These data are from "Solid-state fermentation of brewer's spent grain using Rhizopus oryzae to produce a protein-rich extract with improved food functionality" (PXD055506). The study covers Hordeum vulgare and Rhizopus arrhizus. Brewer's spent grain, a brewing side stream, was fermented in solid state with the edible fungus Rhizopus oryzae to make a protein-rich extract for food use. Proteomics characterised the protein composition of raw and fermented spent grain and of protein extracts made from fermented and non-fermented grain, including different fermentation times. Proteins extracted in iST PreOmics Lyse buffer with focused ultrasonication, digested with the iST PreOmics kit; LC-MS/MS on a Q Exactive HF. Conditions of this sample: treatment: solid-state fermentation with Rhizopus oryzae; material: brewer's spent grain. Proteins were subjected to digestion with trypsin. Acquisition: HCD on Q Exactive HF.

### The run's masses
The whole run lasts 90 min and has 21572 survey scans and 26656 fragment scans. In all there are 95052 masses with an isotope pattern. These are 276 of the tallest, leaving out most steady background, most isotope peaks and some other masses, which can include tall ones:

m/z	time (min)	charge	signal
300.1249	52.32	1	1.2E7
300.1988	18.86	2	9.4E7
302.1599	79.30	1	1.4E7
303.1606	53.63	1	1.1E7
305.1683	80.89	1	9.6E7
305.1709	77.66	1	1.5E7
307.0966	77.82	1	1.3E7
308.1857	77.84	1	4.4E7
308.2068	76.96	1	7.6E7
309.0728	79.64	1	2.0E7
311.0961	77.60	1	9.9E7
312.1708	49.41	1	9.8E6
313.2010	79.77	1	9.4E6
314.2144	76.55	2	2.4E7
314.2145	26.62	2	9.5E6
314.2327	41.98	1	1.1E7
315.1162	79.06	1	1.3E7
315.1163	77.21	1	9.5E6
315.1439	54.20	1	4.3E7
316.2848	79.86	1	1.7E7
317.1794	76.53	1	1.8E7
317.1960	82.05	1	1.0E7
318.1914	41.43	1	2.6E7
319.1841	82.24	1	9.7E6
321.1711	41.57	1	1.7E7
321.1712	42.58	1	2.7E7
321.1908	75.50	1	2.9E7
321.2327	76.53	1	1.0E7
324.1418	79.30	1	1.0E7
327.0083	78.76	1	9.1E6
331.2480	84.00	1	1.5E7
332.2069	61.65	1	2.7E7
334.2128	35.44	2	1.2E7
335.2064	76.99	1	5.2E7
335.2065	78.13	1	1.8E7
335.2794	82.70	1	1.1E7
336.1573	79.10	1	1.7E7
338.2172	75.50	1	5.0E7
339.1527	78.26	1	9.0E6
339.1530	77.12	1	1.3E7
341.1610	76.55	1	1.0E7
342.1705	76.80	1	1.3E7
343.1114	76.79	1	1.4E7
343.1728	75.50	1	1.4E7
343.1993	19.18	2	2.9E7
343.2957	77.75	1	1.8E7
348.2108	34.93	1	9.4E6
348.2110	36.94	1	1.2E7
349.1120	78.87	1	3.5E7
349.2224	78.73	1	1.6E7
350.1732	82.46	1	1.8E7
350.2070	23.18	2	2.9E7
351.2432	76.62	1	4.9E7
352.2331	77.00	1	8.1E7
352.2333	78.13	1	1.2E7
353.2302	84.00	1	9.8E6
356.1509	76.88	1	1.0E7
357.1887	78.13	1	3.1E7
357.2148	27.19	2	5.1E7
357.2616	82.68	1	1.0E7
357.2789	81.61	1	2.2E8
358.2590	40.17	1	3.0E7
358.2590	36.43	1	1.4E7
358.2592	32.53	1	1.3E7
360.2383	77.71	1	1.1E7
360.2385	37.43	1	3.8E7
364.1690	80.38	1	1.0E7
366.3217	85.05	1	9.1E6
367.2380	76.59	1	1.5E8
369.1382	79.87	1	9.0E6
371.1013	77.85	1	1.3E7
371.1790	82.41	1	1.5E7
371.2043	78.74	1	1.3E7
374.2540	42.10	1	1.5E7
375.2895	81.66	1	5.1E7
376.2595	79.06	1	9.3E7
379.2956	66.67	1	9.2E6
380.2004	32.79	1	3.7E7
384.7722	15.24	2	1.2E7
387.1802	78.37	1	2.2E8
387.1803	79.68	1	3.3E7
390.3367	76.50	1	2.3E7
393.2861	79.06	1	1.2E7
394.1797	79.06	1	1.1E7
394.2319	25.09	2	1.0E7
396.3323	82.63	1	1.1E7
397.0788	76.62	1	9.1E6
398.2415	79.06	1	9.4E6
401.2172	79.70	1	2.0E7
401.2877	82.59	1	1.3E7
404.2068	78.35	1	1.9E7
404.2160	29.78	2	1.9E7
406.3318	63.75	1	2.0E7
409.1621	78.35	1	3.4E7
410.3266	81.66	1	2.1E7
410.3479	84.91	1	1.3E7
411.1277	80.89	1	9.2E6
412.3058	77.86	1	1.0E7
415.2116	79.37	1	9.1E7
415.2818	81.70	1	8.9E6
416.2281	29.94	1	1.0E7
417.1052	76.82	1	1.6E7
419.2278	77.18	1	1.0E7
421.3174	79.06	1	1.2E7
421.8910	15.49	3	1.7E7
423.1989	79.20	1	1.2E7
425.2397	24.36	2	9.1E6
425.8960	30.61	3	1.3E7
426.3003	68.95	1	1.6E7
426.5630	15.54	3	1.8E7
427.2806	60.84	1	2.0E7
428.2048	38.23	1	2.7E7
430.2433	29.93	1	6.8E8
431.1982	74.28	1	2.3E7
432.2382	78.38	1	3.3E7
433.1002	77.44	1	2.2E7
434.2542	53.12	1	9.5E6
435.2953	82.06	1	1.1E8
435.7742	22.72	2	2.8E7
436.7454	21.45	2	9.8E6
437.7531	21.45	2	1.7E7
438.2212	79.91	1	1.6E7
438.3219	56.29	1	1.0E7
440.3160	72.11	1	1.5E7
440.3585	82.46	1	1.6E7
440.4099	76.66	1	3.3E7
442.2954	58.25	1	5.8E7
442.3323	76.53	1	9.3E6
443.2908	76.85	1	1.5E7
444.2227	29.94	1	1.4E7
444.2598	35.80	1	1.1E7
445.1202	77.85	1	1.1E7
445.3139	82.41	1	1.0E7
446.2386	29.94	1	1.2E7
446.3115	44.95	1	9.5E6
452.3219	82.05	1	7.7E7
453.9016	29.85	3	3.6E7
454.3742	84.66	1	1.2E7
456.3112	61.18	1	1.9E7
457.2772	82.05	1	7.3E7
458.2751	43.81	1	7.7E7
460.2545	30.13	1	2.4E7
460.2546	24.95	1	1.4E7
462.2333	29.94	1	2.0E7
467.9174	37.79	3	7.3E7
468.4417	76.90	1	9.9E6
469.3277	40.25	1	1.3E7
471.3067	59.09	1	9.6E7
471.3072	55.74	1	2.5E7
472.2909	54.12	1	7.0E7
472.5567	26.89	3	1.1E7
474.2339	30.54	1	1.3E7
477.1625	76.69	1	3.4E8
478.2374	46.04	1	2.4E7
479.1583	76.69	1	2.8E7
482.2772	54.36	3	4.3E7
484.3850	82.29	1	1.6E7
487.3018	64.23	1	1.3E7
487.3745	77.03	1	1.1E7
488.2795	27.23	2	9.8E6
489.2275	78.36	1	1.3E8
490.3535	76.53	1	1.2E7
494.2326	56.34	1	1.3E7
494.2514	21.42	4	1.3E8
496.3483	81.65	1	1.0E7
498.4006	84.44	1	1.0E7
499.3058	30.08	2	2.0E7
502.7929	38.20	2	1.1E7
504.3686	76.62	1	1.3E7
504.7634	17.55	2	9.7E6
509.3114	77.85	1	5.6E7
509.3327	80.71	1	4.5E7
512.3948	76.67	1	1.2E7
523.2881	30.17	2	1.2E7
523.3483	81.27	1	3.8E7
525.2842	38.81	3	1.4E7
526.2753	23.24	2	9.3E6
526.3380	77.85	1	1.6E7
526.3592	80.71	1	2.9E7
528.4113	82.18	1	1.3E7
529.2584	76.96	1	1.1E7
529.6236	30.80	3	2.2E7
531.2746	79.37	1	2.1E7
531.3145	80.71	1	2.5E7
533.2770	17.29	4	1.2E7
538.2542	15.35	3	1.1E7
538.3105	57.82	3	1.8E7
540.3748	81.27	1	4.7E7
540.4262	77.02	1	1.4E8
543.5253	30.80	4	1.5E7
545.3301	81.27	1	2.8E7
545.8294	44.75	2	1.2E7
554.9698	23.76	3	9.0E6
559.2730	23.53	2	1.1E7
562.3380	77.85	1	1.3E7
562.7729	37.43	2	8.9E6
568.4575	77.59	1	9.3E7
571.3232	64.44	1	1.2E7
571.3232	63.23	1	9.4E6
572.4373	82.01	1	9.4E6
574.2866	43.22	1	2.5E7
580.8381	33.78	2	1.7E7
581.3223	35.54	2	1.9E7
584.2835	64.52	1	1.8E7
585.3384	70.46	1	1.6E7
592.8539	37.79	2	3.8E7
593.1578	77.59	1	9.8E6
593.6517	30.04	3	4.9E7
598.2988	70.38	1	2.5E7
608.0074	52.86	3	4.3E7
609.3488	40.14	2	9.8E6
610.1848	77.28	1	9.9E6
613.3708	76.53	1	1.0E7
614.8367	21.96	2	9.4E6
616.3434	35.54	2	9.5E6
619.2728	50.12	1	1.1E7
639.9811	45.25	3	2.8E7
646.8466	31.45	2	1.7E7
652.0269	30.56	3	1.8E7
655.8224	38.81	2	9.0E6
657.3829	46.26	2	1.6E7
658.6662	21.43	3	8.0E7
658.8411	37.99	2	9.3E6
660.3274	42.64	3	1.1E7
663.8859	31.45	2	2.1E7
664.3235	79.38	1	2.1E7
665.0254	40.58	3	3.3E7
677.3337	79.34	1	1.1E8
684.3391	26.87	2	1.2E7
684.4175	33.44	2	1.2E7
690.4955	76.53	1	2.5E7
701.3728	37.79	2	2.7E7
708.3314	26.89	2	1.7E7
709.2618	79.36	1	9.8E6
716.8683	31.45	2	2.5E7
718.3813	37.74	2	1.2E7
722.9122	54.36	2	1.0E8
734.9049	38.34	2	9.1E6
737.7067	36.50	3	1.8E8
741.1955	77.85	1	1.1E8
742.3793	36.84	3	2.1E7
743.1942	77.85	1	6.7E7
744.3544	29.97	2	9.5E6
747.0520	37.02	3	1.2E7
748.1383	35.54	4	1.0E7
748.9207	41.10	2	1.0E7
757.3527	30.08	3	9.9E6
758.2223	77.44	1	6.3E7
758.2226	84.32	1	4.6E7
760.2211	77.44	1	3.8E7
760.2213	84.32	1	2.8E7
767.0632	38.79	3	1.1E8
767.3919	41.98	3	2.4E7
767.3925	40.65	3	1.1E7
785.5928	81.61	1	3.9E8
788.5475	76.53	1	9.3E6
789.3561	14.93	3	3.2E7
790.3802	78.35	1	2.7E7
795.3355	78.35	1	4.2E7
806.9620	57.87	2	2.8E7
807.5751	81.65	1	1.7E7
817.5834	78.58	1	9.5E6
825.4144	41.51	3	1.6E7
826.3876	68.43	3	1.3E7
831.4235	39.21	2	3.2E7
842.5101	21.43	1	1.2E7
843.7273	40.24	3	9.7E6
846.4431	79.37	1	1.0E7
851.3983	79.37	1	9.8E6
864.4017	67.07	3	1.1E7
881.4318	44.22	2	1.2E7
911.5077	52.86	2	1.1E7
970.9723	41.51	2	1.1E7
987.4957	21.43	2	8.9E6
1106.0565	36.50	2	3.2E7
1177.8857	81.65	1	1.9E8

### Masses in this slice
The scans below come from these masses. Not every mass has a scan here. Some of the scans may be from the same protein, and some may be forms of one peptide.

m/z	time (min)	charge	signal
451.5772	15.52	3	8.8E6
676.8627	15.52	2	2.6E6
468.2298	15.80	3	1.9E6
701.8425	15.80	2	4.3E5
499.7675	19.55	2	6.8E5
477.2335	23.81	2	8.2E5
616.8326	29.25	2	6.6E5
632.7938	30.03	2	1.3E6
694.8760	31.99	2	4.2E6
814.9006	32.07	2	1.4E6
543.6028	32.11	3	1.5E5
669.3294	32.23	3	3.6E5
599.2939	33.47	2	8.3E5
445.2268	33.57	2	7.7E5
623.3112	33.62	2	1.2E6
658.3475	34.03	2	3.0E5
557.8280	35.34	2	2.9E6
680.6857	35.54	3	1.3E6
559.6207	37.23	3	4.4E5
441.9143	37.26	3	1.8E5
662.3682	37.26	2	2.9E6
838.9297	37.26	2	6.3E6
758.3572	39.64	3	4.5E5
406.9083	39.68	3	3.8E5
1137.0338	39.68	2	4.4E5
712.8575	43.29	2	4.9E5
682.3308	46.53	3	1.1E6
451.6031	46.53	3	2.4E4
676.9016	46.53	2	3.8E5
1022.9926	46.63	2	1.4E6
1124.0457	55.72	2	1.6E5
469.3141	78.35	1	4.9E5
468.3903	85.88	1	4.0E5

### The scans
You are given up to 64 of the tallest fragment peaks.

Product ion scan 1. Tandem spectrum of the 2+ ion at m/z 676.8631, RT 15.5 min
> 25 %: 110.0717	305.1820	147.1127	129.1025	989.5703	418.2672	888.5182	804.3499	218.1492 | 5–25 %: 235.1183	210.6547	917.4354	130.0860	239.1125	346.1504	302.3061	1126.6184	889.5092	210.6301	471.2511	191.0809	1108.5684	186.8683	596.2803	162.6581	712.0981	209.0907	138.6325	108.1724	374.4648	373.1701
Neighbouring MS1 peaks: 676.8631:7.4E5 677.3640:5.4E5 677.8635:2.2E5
Best match: EPHTGSNVIISAK
Match confidence: high, 99%
From: Uncharacterized protein (G6F51_005454, A0A9P7CBQ2)
Peak labels: 110.0717 imm H; 129.1025 y(1)-H2O; 130.0860 y(1)-NH3; 147.1127 y(1); 209.0907 b(2)-H2O; 218.1492 y(2); 235.1183 internal PH; 239.1125 internal HT; 305.1820 y(3); 346.1504 b(3)-H2O; 418.2672 y(4); 804.3499 b(8)-H2O; 888.5182 y(9); 917.4354 b(9)-H2O; 989.5703 y(10); 1126.6184 y(11)

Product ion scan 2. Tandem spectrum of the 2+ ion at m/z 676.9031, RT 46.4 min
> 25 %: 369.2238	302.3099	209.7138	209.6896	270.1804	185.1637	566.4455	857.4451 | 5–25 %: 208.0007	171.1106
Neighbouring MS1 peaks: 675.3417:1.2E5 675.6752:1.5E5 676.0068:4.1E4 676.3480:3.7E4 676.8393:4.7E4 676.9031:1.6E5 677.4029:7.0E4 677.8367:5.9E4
Best match: LVGLLPIYDPPR
Match confidence: fairly high, 90%
From: Plasma membrane ATPase (G6F51_003039, A0A9P7CES8)
Peak labels: 185.1637 a(2); 270.1804 b(3); 369.2238 y(3); 857.4451 y(7)

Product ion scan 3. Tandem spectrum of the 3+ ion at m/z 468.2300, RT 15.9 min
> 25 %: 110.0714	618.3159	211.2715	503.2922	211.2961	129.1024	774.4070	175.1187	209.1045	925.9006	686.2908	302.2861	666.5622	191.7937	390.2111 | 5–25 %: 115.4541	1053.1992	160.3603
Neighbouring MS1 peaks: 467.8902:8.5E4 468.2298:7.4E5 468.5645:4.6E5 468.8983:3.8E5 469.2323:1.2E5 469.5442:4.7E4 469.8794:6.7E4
Best match: AHSSM(ox)VGVDLSQR
Match confidence: high, 99%
From: Phosphoglycerate kinase (G6F51_010237, A0A9P6Y236)
Peak labels: 110.0714 imm H; 175.1187 y(1); 209.1045 b(2); 390.2111 y(3); 503.2922 y(4); 618.3159 y(5); 686.2908 b(7); 774.4070 y(7)

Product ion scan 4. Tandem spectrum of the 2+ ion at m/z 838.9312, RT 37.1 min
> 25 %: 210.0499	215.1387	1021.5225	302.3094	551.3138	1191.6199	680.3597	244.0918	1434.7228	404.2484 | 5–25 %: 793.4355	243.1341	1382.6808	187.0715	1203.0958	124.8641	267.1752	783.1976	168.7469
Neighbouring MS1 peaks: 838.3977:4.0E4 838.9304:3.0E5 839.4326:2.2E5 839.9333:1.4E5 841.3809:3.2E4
Best match: IEGGEGINNIEFGSIK
Match confidence: fairly high, 90%
From: Uncharacterized protein (G6F51_005454, A0A9P7CBQ2)
Peak labels: 187.0715 internal EG; 215.1387 a(2); 243.1341 b(2); 244.0918 internal EGG; 404.2484 y(4); 551.3138 y(5); 680.3597 y(6); 793.4355 y(7); 1021.5225 y(9); 1191.6199 y(11); 1434.7228 y(14)

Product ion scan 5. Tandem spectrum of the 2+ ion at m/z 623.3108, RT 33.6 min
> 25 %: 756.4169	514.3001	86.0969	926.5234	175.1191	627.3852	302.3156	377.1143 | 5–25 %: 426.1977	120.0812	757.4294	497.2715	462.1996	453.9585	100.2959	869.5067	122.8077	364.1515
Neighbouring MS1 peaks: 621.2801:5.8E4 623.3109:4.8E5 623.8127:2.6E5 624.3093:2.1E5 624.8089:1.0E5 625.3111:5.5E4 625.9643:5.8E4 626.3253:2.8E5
Best match: GDM(ox)GIEIPLER
Match confidence: high, 99%
From: Pyruvate kinase (G6F64_001962, A0A9P6XH74)
Peak labels: 86.0969 imm L/I; 175.1191 y(1); 377.1143 b(4); 426.1977 b(5)-CH4SO; 497.2715 y(4)-NH3; 514.3001 y(4); 627.3852 y(5); 756.4169 y(6); 869.5067 y(7); 926.5234 y(8)

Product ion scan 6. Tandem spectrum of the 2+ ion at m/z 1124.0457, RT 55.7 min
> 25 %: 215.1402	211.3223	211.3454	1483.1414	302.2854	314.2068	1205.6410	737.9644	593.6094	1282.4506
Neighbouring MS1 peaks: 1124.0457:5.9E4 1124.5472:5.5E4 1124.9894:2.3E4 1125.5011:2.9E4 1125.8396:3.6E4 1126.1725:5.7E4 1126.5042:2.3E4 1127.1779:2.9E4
Best match: TIVWNGPSGVFEFDAFSSGTK selected as M+1
Match confidence: very low, 30%
From: Phosphoglycerate kinase (G6F51_010237, A0A9P6Y236), if the peptide is right
Peak labels: 215.1402 b(2); 314.2068 b(3)

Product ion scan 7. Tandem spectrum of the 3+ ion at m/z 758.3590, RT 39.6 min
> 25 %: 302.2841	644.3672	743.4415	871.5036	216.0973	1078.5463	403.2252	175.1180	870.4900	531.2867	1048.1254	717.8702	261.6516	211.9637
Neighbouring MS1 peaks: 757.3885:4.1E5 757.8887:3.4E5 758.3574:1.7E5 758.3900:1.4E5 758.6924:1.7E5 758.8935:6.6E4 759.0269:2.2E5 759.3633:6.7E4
Best match: SQAEISAYESEGDYVIQVER
Match confidence: fairly high, 90%
From: Uncharacterized protein (G6F51_005454, A0A9P7CBQ2)
Peak labels: 175.1180 y(1); 216.0973 b(2); 403.2252 y(3); 531.2867 y(4); 644.3672 y(5); 743.4415 y(6); 1078.5463 y(9)

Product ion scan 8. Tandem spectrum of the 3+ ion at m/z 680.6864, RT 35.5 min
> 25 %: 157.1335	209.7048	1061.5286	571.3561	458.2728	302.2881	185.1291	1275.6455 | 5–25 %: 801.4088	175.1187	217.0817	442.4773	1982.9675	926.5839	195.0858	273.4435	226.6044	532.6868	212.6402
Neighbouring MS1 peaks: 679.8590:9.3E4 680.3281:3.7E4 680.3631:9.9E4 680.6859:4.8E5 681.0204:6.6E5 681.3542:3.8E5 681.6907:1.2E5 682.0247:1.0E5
Best match: ALSEVAGHTLPYDDLPSVR
Match confidence: fairly high, 90%
From: NADH-ubiquinone oxidoreductase 78 kDa subunit, mitochondrial (G6F51_005983, A0A9P7CBN2)
Peak labels: 157.1335 a(2); 175.1187 y(1); 185.1291 b(2); 195.0858 internal GH; 217.0817 internal SE; 458.2728 y(4); 571.3561 y(5); 801.4088 y(7); 1061.5286 y(9); 1275.6455 y(11)

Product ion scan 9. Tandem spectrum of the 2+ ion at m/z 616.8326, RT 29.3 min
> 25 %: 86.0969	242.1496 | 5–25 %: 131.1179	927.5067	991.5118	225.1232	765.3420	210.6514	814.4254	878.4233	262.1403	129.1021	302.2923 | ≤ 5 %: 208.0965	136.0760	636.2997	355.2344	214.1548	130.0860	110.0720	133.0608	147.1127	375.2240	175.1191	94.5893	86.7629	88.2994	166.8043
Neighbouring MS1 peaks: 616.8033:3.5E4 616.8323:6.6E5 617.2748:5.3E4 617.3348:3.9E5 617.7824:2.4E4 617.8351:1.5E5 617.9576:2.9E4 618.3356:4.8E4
Best match: IQLIENM(ox)LDK
Match confidence: high, 99%
From: Phosphoglycerate kinase (G6F51_010237, A0A9P6Y236)
Peak labels: 86.0969 imm L/I; 129.1021 y(1)-H2O; 130.0860 y(1)-NH3; 147.1127 y(1); 214.1548 a(2); 225.1232 b(2)-NH3; 242.1496 b(2); 262.1403 y(2); 355.2344 b(3); 375.2240 y(3); 636.2997 y(5); 765.3420 y(6); 814.4254 y(7)-CH4SO; 878.4233 y(7); 991.5118 y(8)

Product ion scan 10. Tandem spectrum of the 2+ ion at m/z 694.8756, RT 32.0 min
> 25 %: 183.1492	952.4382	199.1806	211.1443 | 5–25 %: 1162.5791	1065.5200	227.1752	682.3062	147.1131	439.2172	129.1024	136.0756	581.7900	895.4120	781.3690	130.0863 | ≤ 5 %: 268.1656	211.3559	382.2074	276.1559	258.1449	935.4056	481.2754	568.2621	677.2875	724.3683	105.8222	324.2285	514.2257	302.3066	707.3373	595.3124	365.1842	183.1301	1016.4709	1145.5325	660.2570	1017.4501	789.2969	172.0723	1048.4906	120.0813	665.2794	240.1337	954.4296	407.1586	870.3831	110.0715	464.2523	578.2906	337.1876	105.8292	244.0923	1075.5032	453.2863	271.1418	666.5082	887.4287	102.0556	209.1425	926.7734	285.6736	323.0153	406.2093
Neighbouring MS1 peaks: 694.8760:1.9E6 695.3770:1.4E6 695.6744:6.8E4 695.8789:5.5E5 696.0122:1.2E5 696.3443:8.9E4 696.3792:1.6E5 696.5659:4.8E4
Best match: ILPIGNVNEYEK
Match confidence: high, 99%
From: Malate dehydrogenase (G6F51_005835, A0A9P7CBG7)
Peak labels: 102.0556 imm E; 129.1024 y(1)-H2O; 130.0863 y(1)-NH3; 136.0756 imm Y; 147.1131 y(1); 172.0723 internal GN; 183.1492 internal LP-CO; 199.1806 a(2); 211.1443 internal LP; 227.1752 b(2); 244.0923 internal NE; 258.1449 y(2)-H2O; 268.1656 internal PIG; 271.1418 internal GNV; 276.1559 y(2); 324.2285 b(3); 382.2074 internal PIGN; 407.1586 internal NEY; 439.2172 y(3); 481.2754 internal PIGNV; 568.2621 y(4); 581.7900 y(10)(2+); 665.2794 y(5)-NH3; 682.3062 y(5); 781.3690 y(6); 895.4120 y(7); 935.4056 y(8)-NH3; 952.4382 y(8); 1048.4906 y(9)-NH3; 1065.5200 y(9); 1162.5791 y(10)

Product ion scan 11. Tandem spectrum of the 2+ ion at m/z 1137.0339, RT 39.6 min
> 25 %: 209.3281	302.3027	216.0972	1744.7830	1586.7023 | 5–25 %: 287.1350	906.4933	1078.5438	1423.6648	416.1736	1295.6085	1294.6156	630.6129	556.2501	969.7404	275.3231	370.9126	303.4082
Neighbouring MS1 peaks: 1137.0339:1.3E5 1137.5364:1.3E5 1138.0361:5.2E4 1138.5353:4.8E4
Best match: SQAEISAYESEGDYVIQVER
Match confidence: fairly high, 90%
From: Uncharacterized protein (G6F51_005454, A0A9P7CBQ2)
Peak labels: 216.0972 b(2); 287.1350 b(3); 416.1736 b(4); 906.4933 y(7); 1078.5438 y(9); 1294.6156 y(11); 1295.6085 y(11) iso1; 1423.6648 y(12); 1586.7023 y(13); 1744.7830 y(15)

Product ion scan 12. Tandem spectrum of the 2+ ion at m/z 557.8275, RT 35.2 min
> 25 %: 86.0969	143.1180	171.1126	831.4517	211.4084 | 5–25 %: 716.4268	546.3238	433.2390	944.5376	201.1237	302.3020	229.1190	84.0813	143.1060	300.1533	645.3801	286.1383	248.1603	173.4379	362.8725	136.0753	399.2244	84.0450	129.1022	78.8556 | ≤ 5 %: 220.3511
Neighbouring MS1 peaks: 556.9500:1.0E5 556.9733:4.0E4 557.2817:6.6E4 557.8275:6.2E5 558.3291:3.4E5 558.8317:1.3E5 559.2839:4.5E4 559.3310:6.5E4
Best match: AVLDAVINATK
Match confidence: high, 99%
From: Phosphoglycerate kinase (G6F51_010237, A0A9P6Y236)
Peak labels: 84.0813 imm K-NH3; 86.0969 imm L/I; 129.1022 y(1)-H2O; 143.1180 a(2); 171.1126 b(2); 201.1237 internal LD-CO; 229.1190 internal LD; 248.1603 y(2); 286.1383 internal DAV; 300.1533 internal LDA; 399.2244 b(4); 433.2390 y(4); 546.3238 y(5); 716.4268 y(7); 831.4517 y(8); 944.5376 y(9)

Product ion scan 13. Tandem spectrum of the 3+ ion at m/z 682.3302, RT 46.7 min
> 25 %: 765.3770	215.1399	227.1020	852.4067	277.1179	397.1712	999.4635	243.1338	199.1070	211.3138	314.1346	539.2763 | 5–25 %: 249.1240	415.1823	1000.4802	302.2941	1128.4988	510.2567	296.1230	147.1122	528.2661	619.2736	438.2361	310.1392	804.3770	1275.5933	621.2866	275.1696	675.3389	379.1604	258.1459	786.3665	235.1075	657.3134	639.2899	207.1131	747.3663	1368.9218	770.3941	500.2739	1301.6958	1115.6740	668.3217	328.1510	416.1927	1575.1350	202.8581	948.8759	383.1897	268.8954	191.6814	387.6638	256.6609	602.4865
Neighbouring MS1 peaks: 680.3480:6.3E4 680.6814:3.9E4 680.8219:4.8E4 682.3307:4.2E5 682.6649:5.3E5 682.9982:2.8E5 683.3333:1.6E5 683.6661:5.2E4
Best match: LEPESTIFEFSPETYQK
Match confidence: high, 99%
From: Uncharacterized protein (G6F51_005454, A0A9P7CBQ2)
Peak labels: 147.1122 y(1); 199.1070 internal EP-CO; 207.1131 internal FS-CO; 215.1399 a(2); 227.1020 internal EP; 235.1075 internal FS; 243.1338 b(2); 249.1240 internal FE-CO; 258.1459 y(2)-NH3; 275.1696 y(2); 277.1179 internal FE; 296.1230 internal PES-H2O; 310.1392 internal PET-H2O; 314.1346 internal PES; 328.1510 internal PET; 383.1897 y(6)(2+); 415.1823 internal PEST; 438.2361 y(3); 528.2661 internal PESTI; 539.2763 y(4); 619.2736 internal PETYQ; 639.2899 b(6)-H2O; 657.3134 b(6); 668.3217 y(5); 747.3663 y(6)-H2O; 765.3770 y(6); 770.3941 b(7); 852.4067 y(7); 999.4635 y(8); 1128.4988 y(9); 1275.5933 y(10)

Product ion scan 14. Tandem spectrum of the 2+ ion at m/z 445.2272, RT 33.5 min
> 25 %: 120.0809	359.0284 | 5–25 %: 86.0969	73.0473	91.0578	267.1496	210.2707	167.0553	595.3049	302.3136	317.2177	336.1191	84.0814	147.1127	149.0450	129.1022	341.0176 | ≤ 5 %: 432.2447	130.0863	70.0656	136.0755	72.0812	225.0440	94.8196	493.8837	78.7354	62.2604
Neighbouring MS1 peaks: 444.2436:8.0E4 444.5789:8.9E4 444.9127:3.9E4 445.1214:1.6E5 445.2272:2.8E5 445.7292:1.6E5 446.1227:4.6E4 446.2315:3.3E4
Best match: FFYDGLK
Match confidence: fairly high, 95%
From: NADH-ubiquinone oxidoreductase 78 kDa subunit, mitochondrial (G6F51_005983, A0A9P7CBN2)
Peak labels: 84.0814 imm K-NH3; 86.0969 imm L/I; 120.0809 imm F; 129.1022 y(1)-H2O; 130.0863 y(1)-NH3; 136.0755 imm Y; 147.1127 y(1); 267.1496 a(2); 317.2177 y(3); 336.1191 internal YDG; 432.2447 y(4); 595.3049 y(5)

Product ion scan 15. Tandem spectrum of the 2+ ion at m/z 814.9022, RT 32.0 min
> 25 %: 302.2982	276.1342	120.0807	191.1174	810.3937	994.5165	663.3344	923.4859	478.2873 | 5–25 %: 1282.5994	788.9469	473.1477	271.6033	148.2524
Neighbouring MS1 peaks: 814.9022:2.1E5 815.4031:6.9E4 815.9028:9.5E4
Best match: AFGASSNALFTNAETK
Match confidence: fairly high, 90%
From: ATP synthase subunit gamma (G6F64_006439, A0A9P6X997)
Peak labels: 120.0807 imm F; 191.1174 a(2); 276.1342 b(3); 663.3344 y(6); 810.3937 y(7); 923.4859 y(8); 994.5165 y(9)

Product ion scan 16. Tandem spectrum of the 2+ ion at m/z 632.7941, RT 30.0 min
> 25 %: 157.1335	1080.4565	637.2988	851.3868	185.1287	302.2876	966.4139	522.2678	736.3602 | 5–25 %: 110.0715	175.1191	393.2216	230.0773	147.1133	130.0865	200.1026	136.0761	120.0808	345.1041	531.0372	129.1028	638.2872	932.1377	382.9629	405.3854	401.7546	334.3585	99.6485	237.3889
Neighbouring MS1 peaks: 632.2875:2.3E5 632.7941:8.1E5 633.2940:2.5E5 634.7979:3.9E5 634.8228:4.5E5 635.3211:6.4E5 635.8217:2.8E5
Best match: ALNDDVDEFAR
Match confidence: high, 99%
From: Plasma membrane ATPase (G6F51_003039, A0A9P7CES8)
Peak labels: 120.0808 imm F; 157.1335 a(2); 175.1191 y(1); 185.1287 b(2); 230.0773 internal ND; 345.1041 internal NDD; 393.2216 y(3); 522.2678 y(4); 637.2988 y(5); 736.3602 y(6); 851.3868 y(7); 966.4139 y(8); 1080.4565 y(9)

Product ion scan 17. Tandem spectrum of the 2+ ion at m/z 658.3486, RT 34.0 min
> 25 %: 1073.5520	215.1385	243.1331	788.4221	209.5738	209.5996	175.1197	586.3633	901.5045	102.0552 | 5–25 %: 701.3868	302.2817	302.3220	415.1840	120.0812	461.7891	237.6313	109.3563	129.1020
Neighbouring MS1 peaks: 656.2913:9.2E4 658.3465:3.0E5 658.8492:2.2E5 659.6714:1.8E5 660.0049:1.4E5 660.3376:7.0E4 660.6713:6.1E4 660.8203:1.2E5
Best match: LEGDISDLNAIR
Match confidence: high, 99%
From: Dihydrolipoamide acetyltransferase component of pyruvate dehydrogenase complex (G6F51_006651, A0A9P6YAJ0)
Peak labels: 102.0552 imm E; 175.1197 y(1); 215.1385 a(2); 243.1331 b(2); 415.1840 b(4); 586.3633 y(5); 701.3868 y(6); 788.4221 y(7); 901.5045 y(8); 1073.5520 y(10)

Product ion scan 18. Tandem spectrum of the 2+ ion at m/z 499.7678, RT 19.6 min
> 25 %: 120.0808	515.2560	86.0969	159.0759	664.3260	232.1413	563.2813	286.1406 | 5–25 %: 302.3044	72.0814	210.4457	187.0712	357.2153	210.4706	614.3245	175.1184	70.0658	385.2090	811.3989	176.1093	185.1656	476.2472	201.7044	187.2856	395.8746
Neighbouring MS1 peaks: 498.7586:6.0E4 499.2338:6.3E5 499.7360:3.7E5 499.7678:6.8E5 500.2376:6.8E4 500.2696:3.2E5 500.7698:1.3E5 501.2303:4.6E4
Best match: LGDVVPADGR
Match confidence: high, 99%
From: Plasma membrane ATPase (G6F51_003039, A0A9P7CES8)
Peak labels: 70.0658 imm P; 72.0814 imm V; 86.0969 imm L/I; 159.0759 internal AD-CO; 175.1184 y(1); 187.0712 internal AD; 232.1413 y(2); 286.1406 b(3); 357.2153 a(4); 385.2090 b(4); 515.2560 y(5); 614.3245 y(6); 811.3989 y(8)-NH3

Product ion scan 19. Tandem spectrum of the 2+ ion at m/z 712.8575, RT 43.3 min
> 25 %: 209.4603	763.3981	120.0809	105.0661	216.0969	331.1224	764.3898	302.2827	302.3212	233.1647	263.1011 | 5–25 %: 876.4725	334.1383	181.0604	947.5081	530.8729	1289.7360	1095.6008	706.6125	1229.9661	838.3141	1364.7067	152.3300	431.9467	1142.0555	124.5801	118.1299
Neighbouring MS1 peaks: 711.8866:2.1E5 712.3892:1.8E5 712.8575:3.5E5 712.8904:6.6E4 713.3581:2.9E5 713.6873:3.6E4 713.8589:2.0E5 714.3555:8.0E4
Best match: SQDFAIPSDGLFK
Match confidence: fairly high, 90%
From: a variant or close relative of Aminopeptidase (G6F51_004440, A0A9P7CCH3)
Peak labels: 120.0809 imm F; 216.0969 b(2); 331.1224 b(3); 334.1383 internal DFA; 763.3981 y(7); 876.4725 y(8); 947.5081 y(9)

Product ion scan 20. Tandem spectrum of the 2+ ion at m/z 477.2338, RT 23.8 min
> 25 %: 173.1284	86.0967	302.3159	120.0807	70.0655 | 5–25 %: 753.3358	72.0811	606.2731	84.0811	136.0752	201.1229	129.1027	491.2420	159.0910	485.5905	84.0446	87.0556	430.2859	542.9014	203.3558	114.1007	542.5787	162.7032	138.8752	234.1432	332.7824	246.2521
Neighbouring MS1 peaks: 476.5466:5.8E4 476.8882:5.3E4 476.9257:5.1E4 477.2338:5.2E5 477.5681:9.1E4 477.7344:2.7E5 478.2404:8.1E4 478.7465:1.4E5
Best match: SLFDEAGSK
Match confidence: high, 99%
From: a variant or close relative of Phosphoglycerate kinase (G6F51_010237, A0A9P6Y236)
Peak labels: 84.0446 imm E-H2O; 84.0811 imm K-NH3; 86.0967 imm L/I; 120.0807 imm F; 129.1027 y(1)-H2O; 173.1284 a(2); 201.1229 b(2); 234.1432 y(2); 491.2420 y(5); 606.2731 y(6); 753.3358 y(7)

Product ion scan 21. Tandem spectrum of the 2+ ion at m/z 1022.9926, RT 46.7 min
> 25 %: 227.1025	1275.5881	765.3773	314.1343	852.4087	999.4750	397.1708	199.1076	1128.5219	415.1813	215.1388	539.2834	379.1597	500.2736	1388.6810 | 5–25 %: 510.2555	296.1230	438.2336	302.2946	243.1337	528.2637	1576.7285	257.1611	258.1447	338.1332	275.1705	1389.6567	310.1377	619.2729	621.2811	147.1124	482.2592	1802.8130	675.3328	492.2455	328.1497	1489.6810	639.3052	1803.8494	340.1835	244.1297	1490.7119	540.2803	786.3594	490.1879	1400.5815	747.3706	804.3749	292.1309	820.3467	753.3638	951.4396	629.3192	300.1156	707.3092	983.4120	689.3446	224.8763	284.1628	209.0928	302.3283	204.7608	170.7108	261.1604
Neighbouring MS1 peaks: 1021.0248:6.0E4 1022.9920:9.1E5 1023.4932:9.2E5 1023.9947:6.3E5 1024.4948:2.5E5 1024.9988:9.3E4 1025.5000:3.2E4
The same neutral mass as scan 13, in a different charge state and at about the same time. Recurring here: scan 13's y(2), y(3), y(4), y(6), y(7), y(8), y(9) and y(10).
Best match: LEPESTIFEFSPETYQK
Match confidence: high, 99%
From: Uncharacterized protein (G6F51_005454, A0A9P7CBQ2)
Peak labels: 147.1124 y(1); 199.1076 internal EP-CO; 209.0928 internal EP-H2O; 215.1388 a(2); 227.1025 internal EP; 243.1337 b(2); 257.1611 y(2)-H2O; 258.1447 y(2)-NH3; 261.1604 internal IF; 275.1705 y(2); 292.1309 internal YQ; 296.1230 internal PES-H2O; 310.1377 internal PET-H2O; 314.1343 internal PES; 328.1497 internal PET; 340.1835 b(3); 415.1813 internal PEST; 438.2336 y(3); 528.2637 internal PESTI; 539.2834 y(4); 619.2729 internal PETYQ; 675.3328 internal PESTIF; 747.3706 y(6)-H2O; 765.3773 y(6); 852.4087 y(7); 999.4750 y(8); 1128.5219 y(9); 1275.5881 y(10); 1388.6810 y(11)

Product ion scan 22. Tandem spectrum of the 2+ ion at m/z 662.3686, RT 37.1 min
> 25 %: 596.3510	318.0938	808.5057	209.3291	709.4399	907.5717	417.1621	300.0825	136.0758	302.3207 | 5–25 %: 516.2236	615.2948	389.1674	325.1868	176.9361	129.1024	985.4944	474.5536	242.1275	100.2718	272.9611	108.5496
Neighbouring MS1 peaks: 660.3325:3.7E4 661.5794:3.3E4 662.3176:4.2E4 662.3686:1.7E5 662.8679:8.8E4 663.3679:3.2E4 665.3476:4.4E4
Best match: DSDVVVIPAGVPR
Match confidence: fairly high, 90%
From: Malate dehydrogenase (G6F51_005835, A0A9P7CBG7)
Peak labels: 300.0825 b(3)-H2O; 318.0938 b(3); 325.1868 internal PAGV; 389.1674 a(4); 417.1621 b(4); 516.2236 b(5); 596.3510 y(6); 615.2948 b(6); 709.4399 y(7); 808.5057 y(8); 907.5717 y(9)

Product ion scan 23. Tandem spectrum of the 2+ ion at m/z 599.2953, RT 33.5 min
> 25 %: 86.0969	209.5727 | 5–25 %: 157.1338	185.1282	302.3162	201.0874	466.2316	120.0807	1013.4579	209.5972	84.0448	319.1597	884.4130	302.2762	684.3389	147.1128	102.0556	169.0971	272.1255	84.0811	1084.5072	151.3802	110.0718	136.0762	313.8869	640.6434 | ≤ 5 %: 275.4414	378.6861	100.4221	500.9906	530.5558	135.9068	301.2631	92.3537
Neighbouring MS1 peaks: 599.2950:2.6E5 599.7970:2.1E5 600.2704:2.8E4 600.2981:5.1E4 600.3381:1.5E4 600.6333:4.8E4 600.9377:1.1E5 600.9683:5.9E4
Best match: IAEAEAFFGDK
Match confidence: high, 99%
From: Aminopeptidase (G6F51_004440, A0A9P7CCH3)
Peak labels: 84.0448 imm E-H2O; 84.0811 imm K-NH3; 86.0969 imm L/I; 102.0556 imm E; 120.0807 imm F; 147.1128 y(1); 157.1338 a(2); 185.1282 b(2); 201.0874 internal AE; 272.1255 internal AEA; 319.1597 y(3); 466.2316 y(4); 684.3389 y(6); 884.4130 y(8); 1013.4579 y(9); 1084.5072 y(10)

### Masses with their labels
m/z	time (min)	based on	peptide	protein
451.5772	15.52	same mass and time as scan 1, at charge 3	EPHTGSNVIISAK	Uncharacterized protein (A0A9P7CBQ2)
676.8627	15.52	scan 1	EPHTGSNVIISAK	Uncharacterized protein (A0A9P7CBQ2)
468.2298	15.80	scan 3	AHSSM(ox)VGVDLSQR	Phosphoglycerate kinase (A0A9P6Y236)
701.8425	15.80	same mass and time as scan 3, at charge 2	AHSSM(ox)VGVDLSQR	Phosphoglycerate kinase (A0A9P6Y236)
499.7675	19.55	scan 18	LGDVVPADGR	Plasma membrane ATPase (A0A9P7CES8)
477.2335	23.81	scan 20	SLFDEAGSK	a variant or close relative of Phosphoglycerate kinase (A0A9P6Y236)
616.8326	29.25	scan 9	IQLIENM(ox)LDK	Phosphoglycerate kinase (A0A9P6Y236)
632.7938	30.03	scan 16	ALNDDVDEFAR	Plasma membrane ATPase (A0A9P7CES8)
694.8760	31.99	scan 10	ILPIGNVNEYEK	Malate dehydrogenase (A0A9P7CBG7)
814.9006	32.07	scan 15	AFGASSNALFTNAETK	ATP synthase subunit gamma (A0A9P6X997)
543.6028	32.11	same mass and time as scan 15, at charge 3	AFGASSNALFTNAETK	ATP synthase subunit gamma (A0A9P6X997)
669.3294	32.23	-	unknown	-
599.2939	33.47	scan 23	IAEAEAFFGDK	Aminopeptidase (A0A9P7CCH3)
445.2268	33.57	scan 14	FFYDGLK	NADH-ubiquinone oxidoreductase 78 kDa subunit, mitochondrial (A0A9P7CBN2)
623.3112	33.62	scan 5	GDM(ox)GIEIPLER	Pyruvate kinase (A0A9P6XH74)
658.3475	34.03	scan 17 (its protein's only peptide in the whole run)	LEGDISDLNAIR	Dihydrolipoamide acetyltransferase component of pyruvate dehydrogenase complex (A0A9P6YAJ0) (rests on one peptide)
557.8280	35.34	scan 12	AVLDAVINATK	Phosphoglycerate kinase (A0A9P6Y236)
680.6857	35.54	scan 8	ALSEVAGHTLPYDDLPSVR	NADH-ubiquinone oxidoreductase 78 kDa subunit, mitochondrial (A0A9P7CBN2)
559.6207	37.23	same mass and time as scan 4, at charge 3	IEGGEGINNIEFGSIK	Uncharacterized protein (A0A9P7CBQ2)
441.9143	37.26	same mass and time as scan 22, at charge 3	DSDVVVIPAGVPR	Malate dehydrogenase (A0A9P7CBG7)
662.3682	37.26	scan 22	DSDVVVIPAGVPR	Malate dehydrogenase (A0A9P7CBG7)
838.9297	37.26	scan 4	IEGGEGINNIEFGSIK	Uncharacterized protein (A0A9P7CBQ2)
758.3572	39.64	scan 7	SQAEISAYESEGDYVIQVER	Uncharacterized protein (A0A9P7CBQ2)
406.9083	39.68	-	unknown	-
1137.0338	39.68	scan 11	SQAEISAYESEGDYVIQVER	Uncharacterized protein (A0A9P7CBQ2)
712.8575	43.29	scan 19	SQDFAIPSDGLFK	a variant or close relative of Aminopeptidase (A0A9P7CCH3)
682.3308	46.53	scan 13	LEPESTIFEFSPETYQK	Uncharacterized protein (A0A9P7CBQ2)
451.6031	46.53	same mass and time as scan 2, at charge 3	LVGLLPIYDPPR	Plasma membrane ATPase (A0A9P7CES8)
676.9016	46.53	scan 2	LVGLLPIYDPPR	Plasma membrane ATPase (A0A9P7CES8)
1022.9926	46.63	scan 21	LEPESTIFEFSPETYQK	Uncharacterized protein (A0A9P7CBQ2)
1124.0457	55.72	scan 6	TIVWNGPSGVFEFDAFSSGTK selected as M+1 (only a guess)	Phosphoglycerate kinase (A0A9P6Y236), if the peptide is right
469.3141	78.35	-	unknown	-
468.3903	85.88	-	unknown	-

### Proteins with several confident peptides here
- Scans 1, 4, 7, 11, 13 and 21: 4 peptides of Uncharacterized protein (G6F51_005454, A0A9P7CBQ2). These scans cover residues 129-145, 188-207, 259-274 and 391-403 of its 413 residues.
- Scans 2, 16 and 18: 3 peptides of Plasma membrane ATPase (G6F51_003039, A0A9P7CES8). These scans cover residues 174-183, 463-473 and 500-511 of its 950 residues.
- Scans 3, 9, 12 and 20: 4 peptides of Phosphoglycerate kinase (G6F51_010237, A0A9P6Y236) or of its close relatives. Scan 6 may belong here too.
- Scans 8 and 14: 2 peptides of NADH-ubiquinone oxidoreductase 78 kDa subunit, mitochondrial (G6F51_005983, A0A9P7CBN2). These scans cover residues 297-303 and 629-647 of its 730 residues.
- Scans 10 and 22: 2 peptides of Malate dehydrogenase (G6F51_005835, A0A9P7CBG7). These scans cover residues 69-81 and 293-304 of its 331 residues.
- Scans 19 and 23: 2 peptides of Aminopeptidase (G6F51_004440, A0A9P7CCH3) or of its close relatives.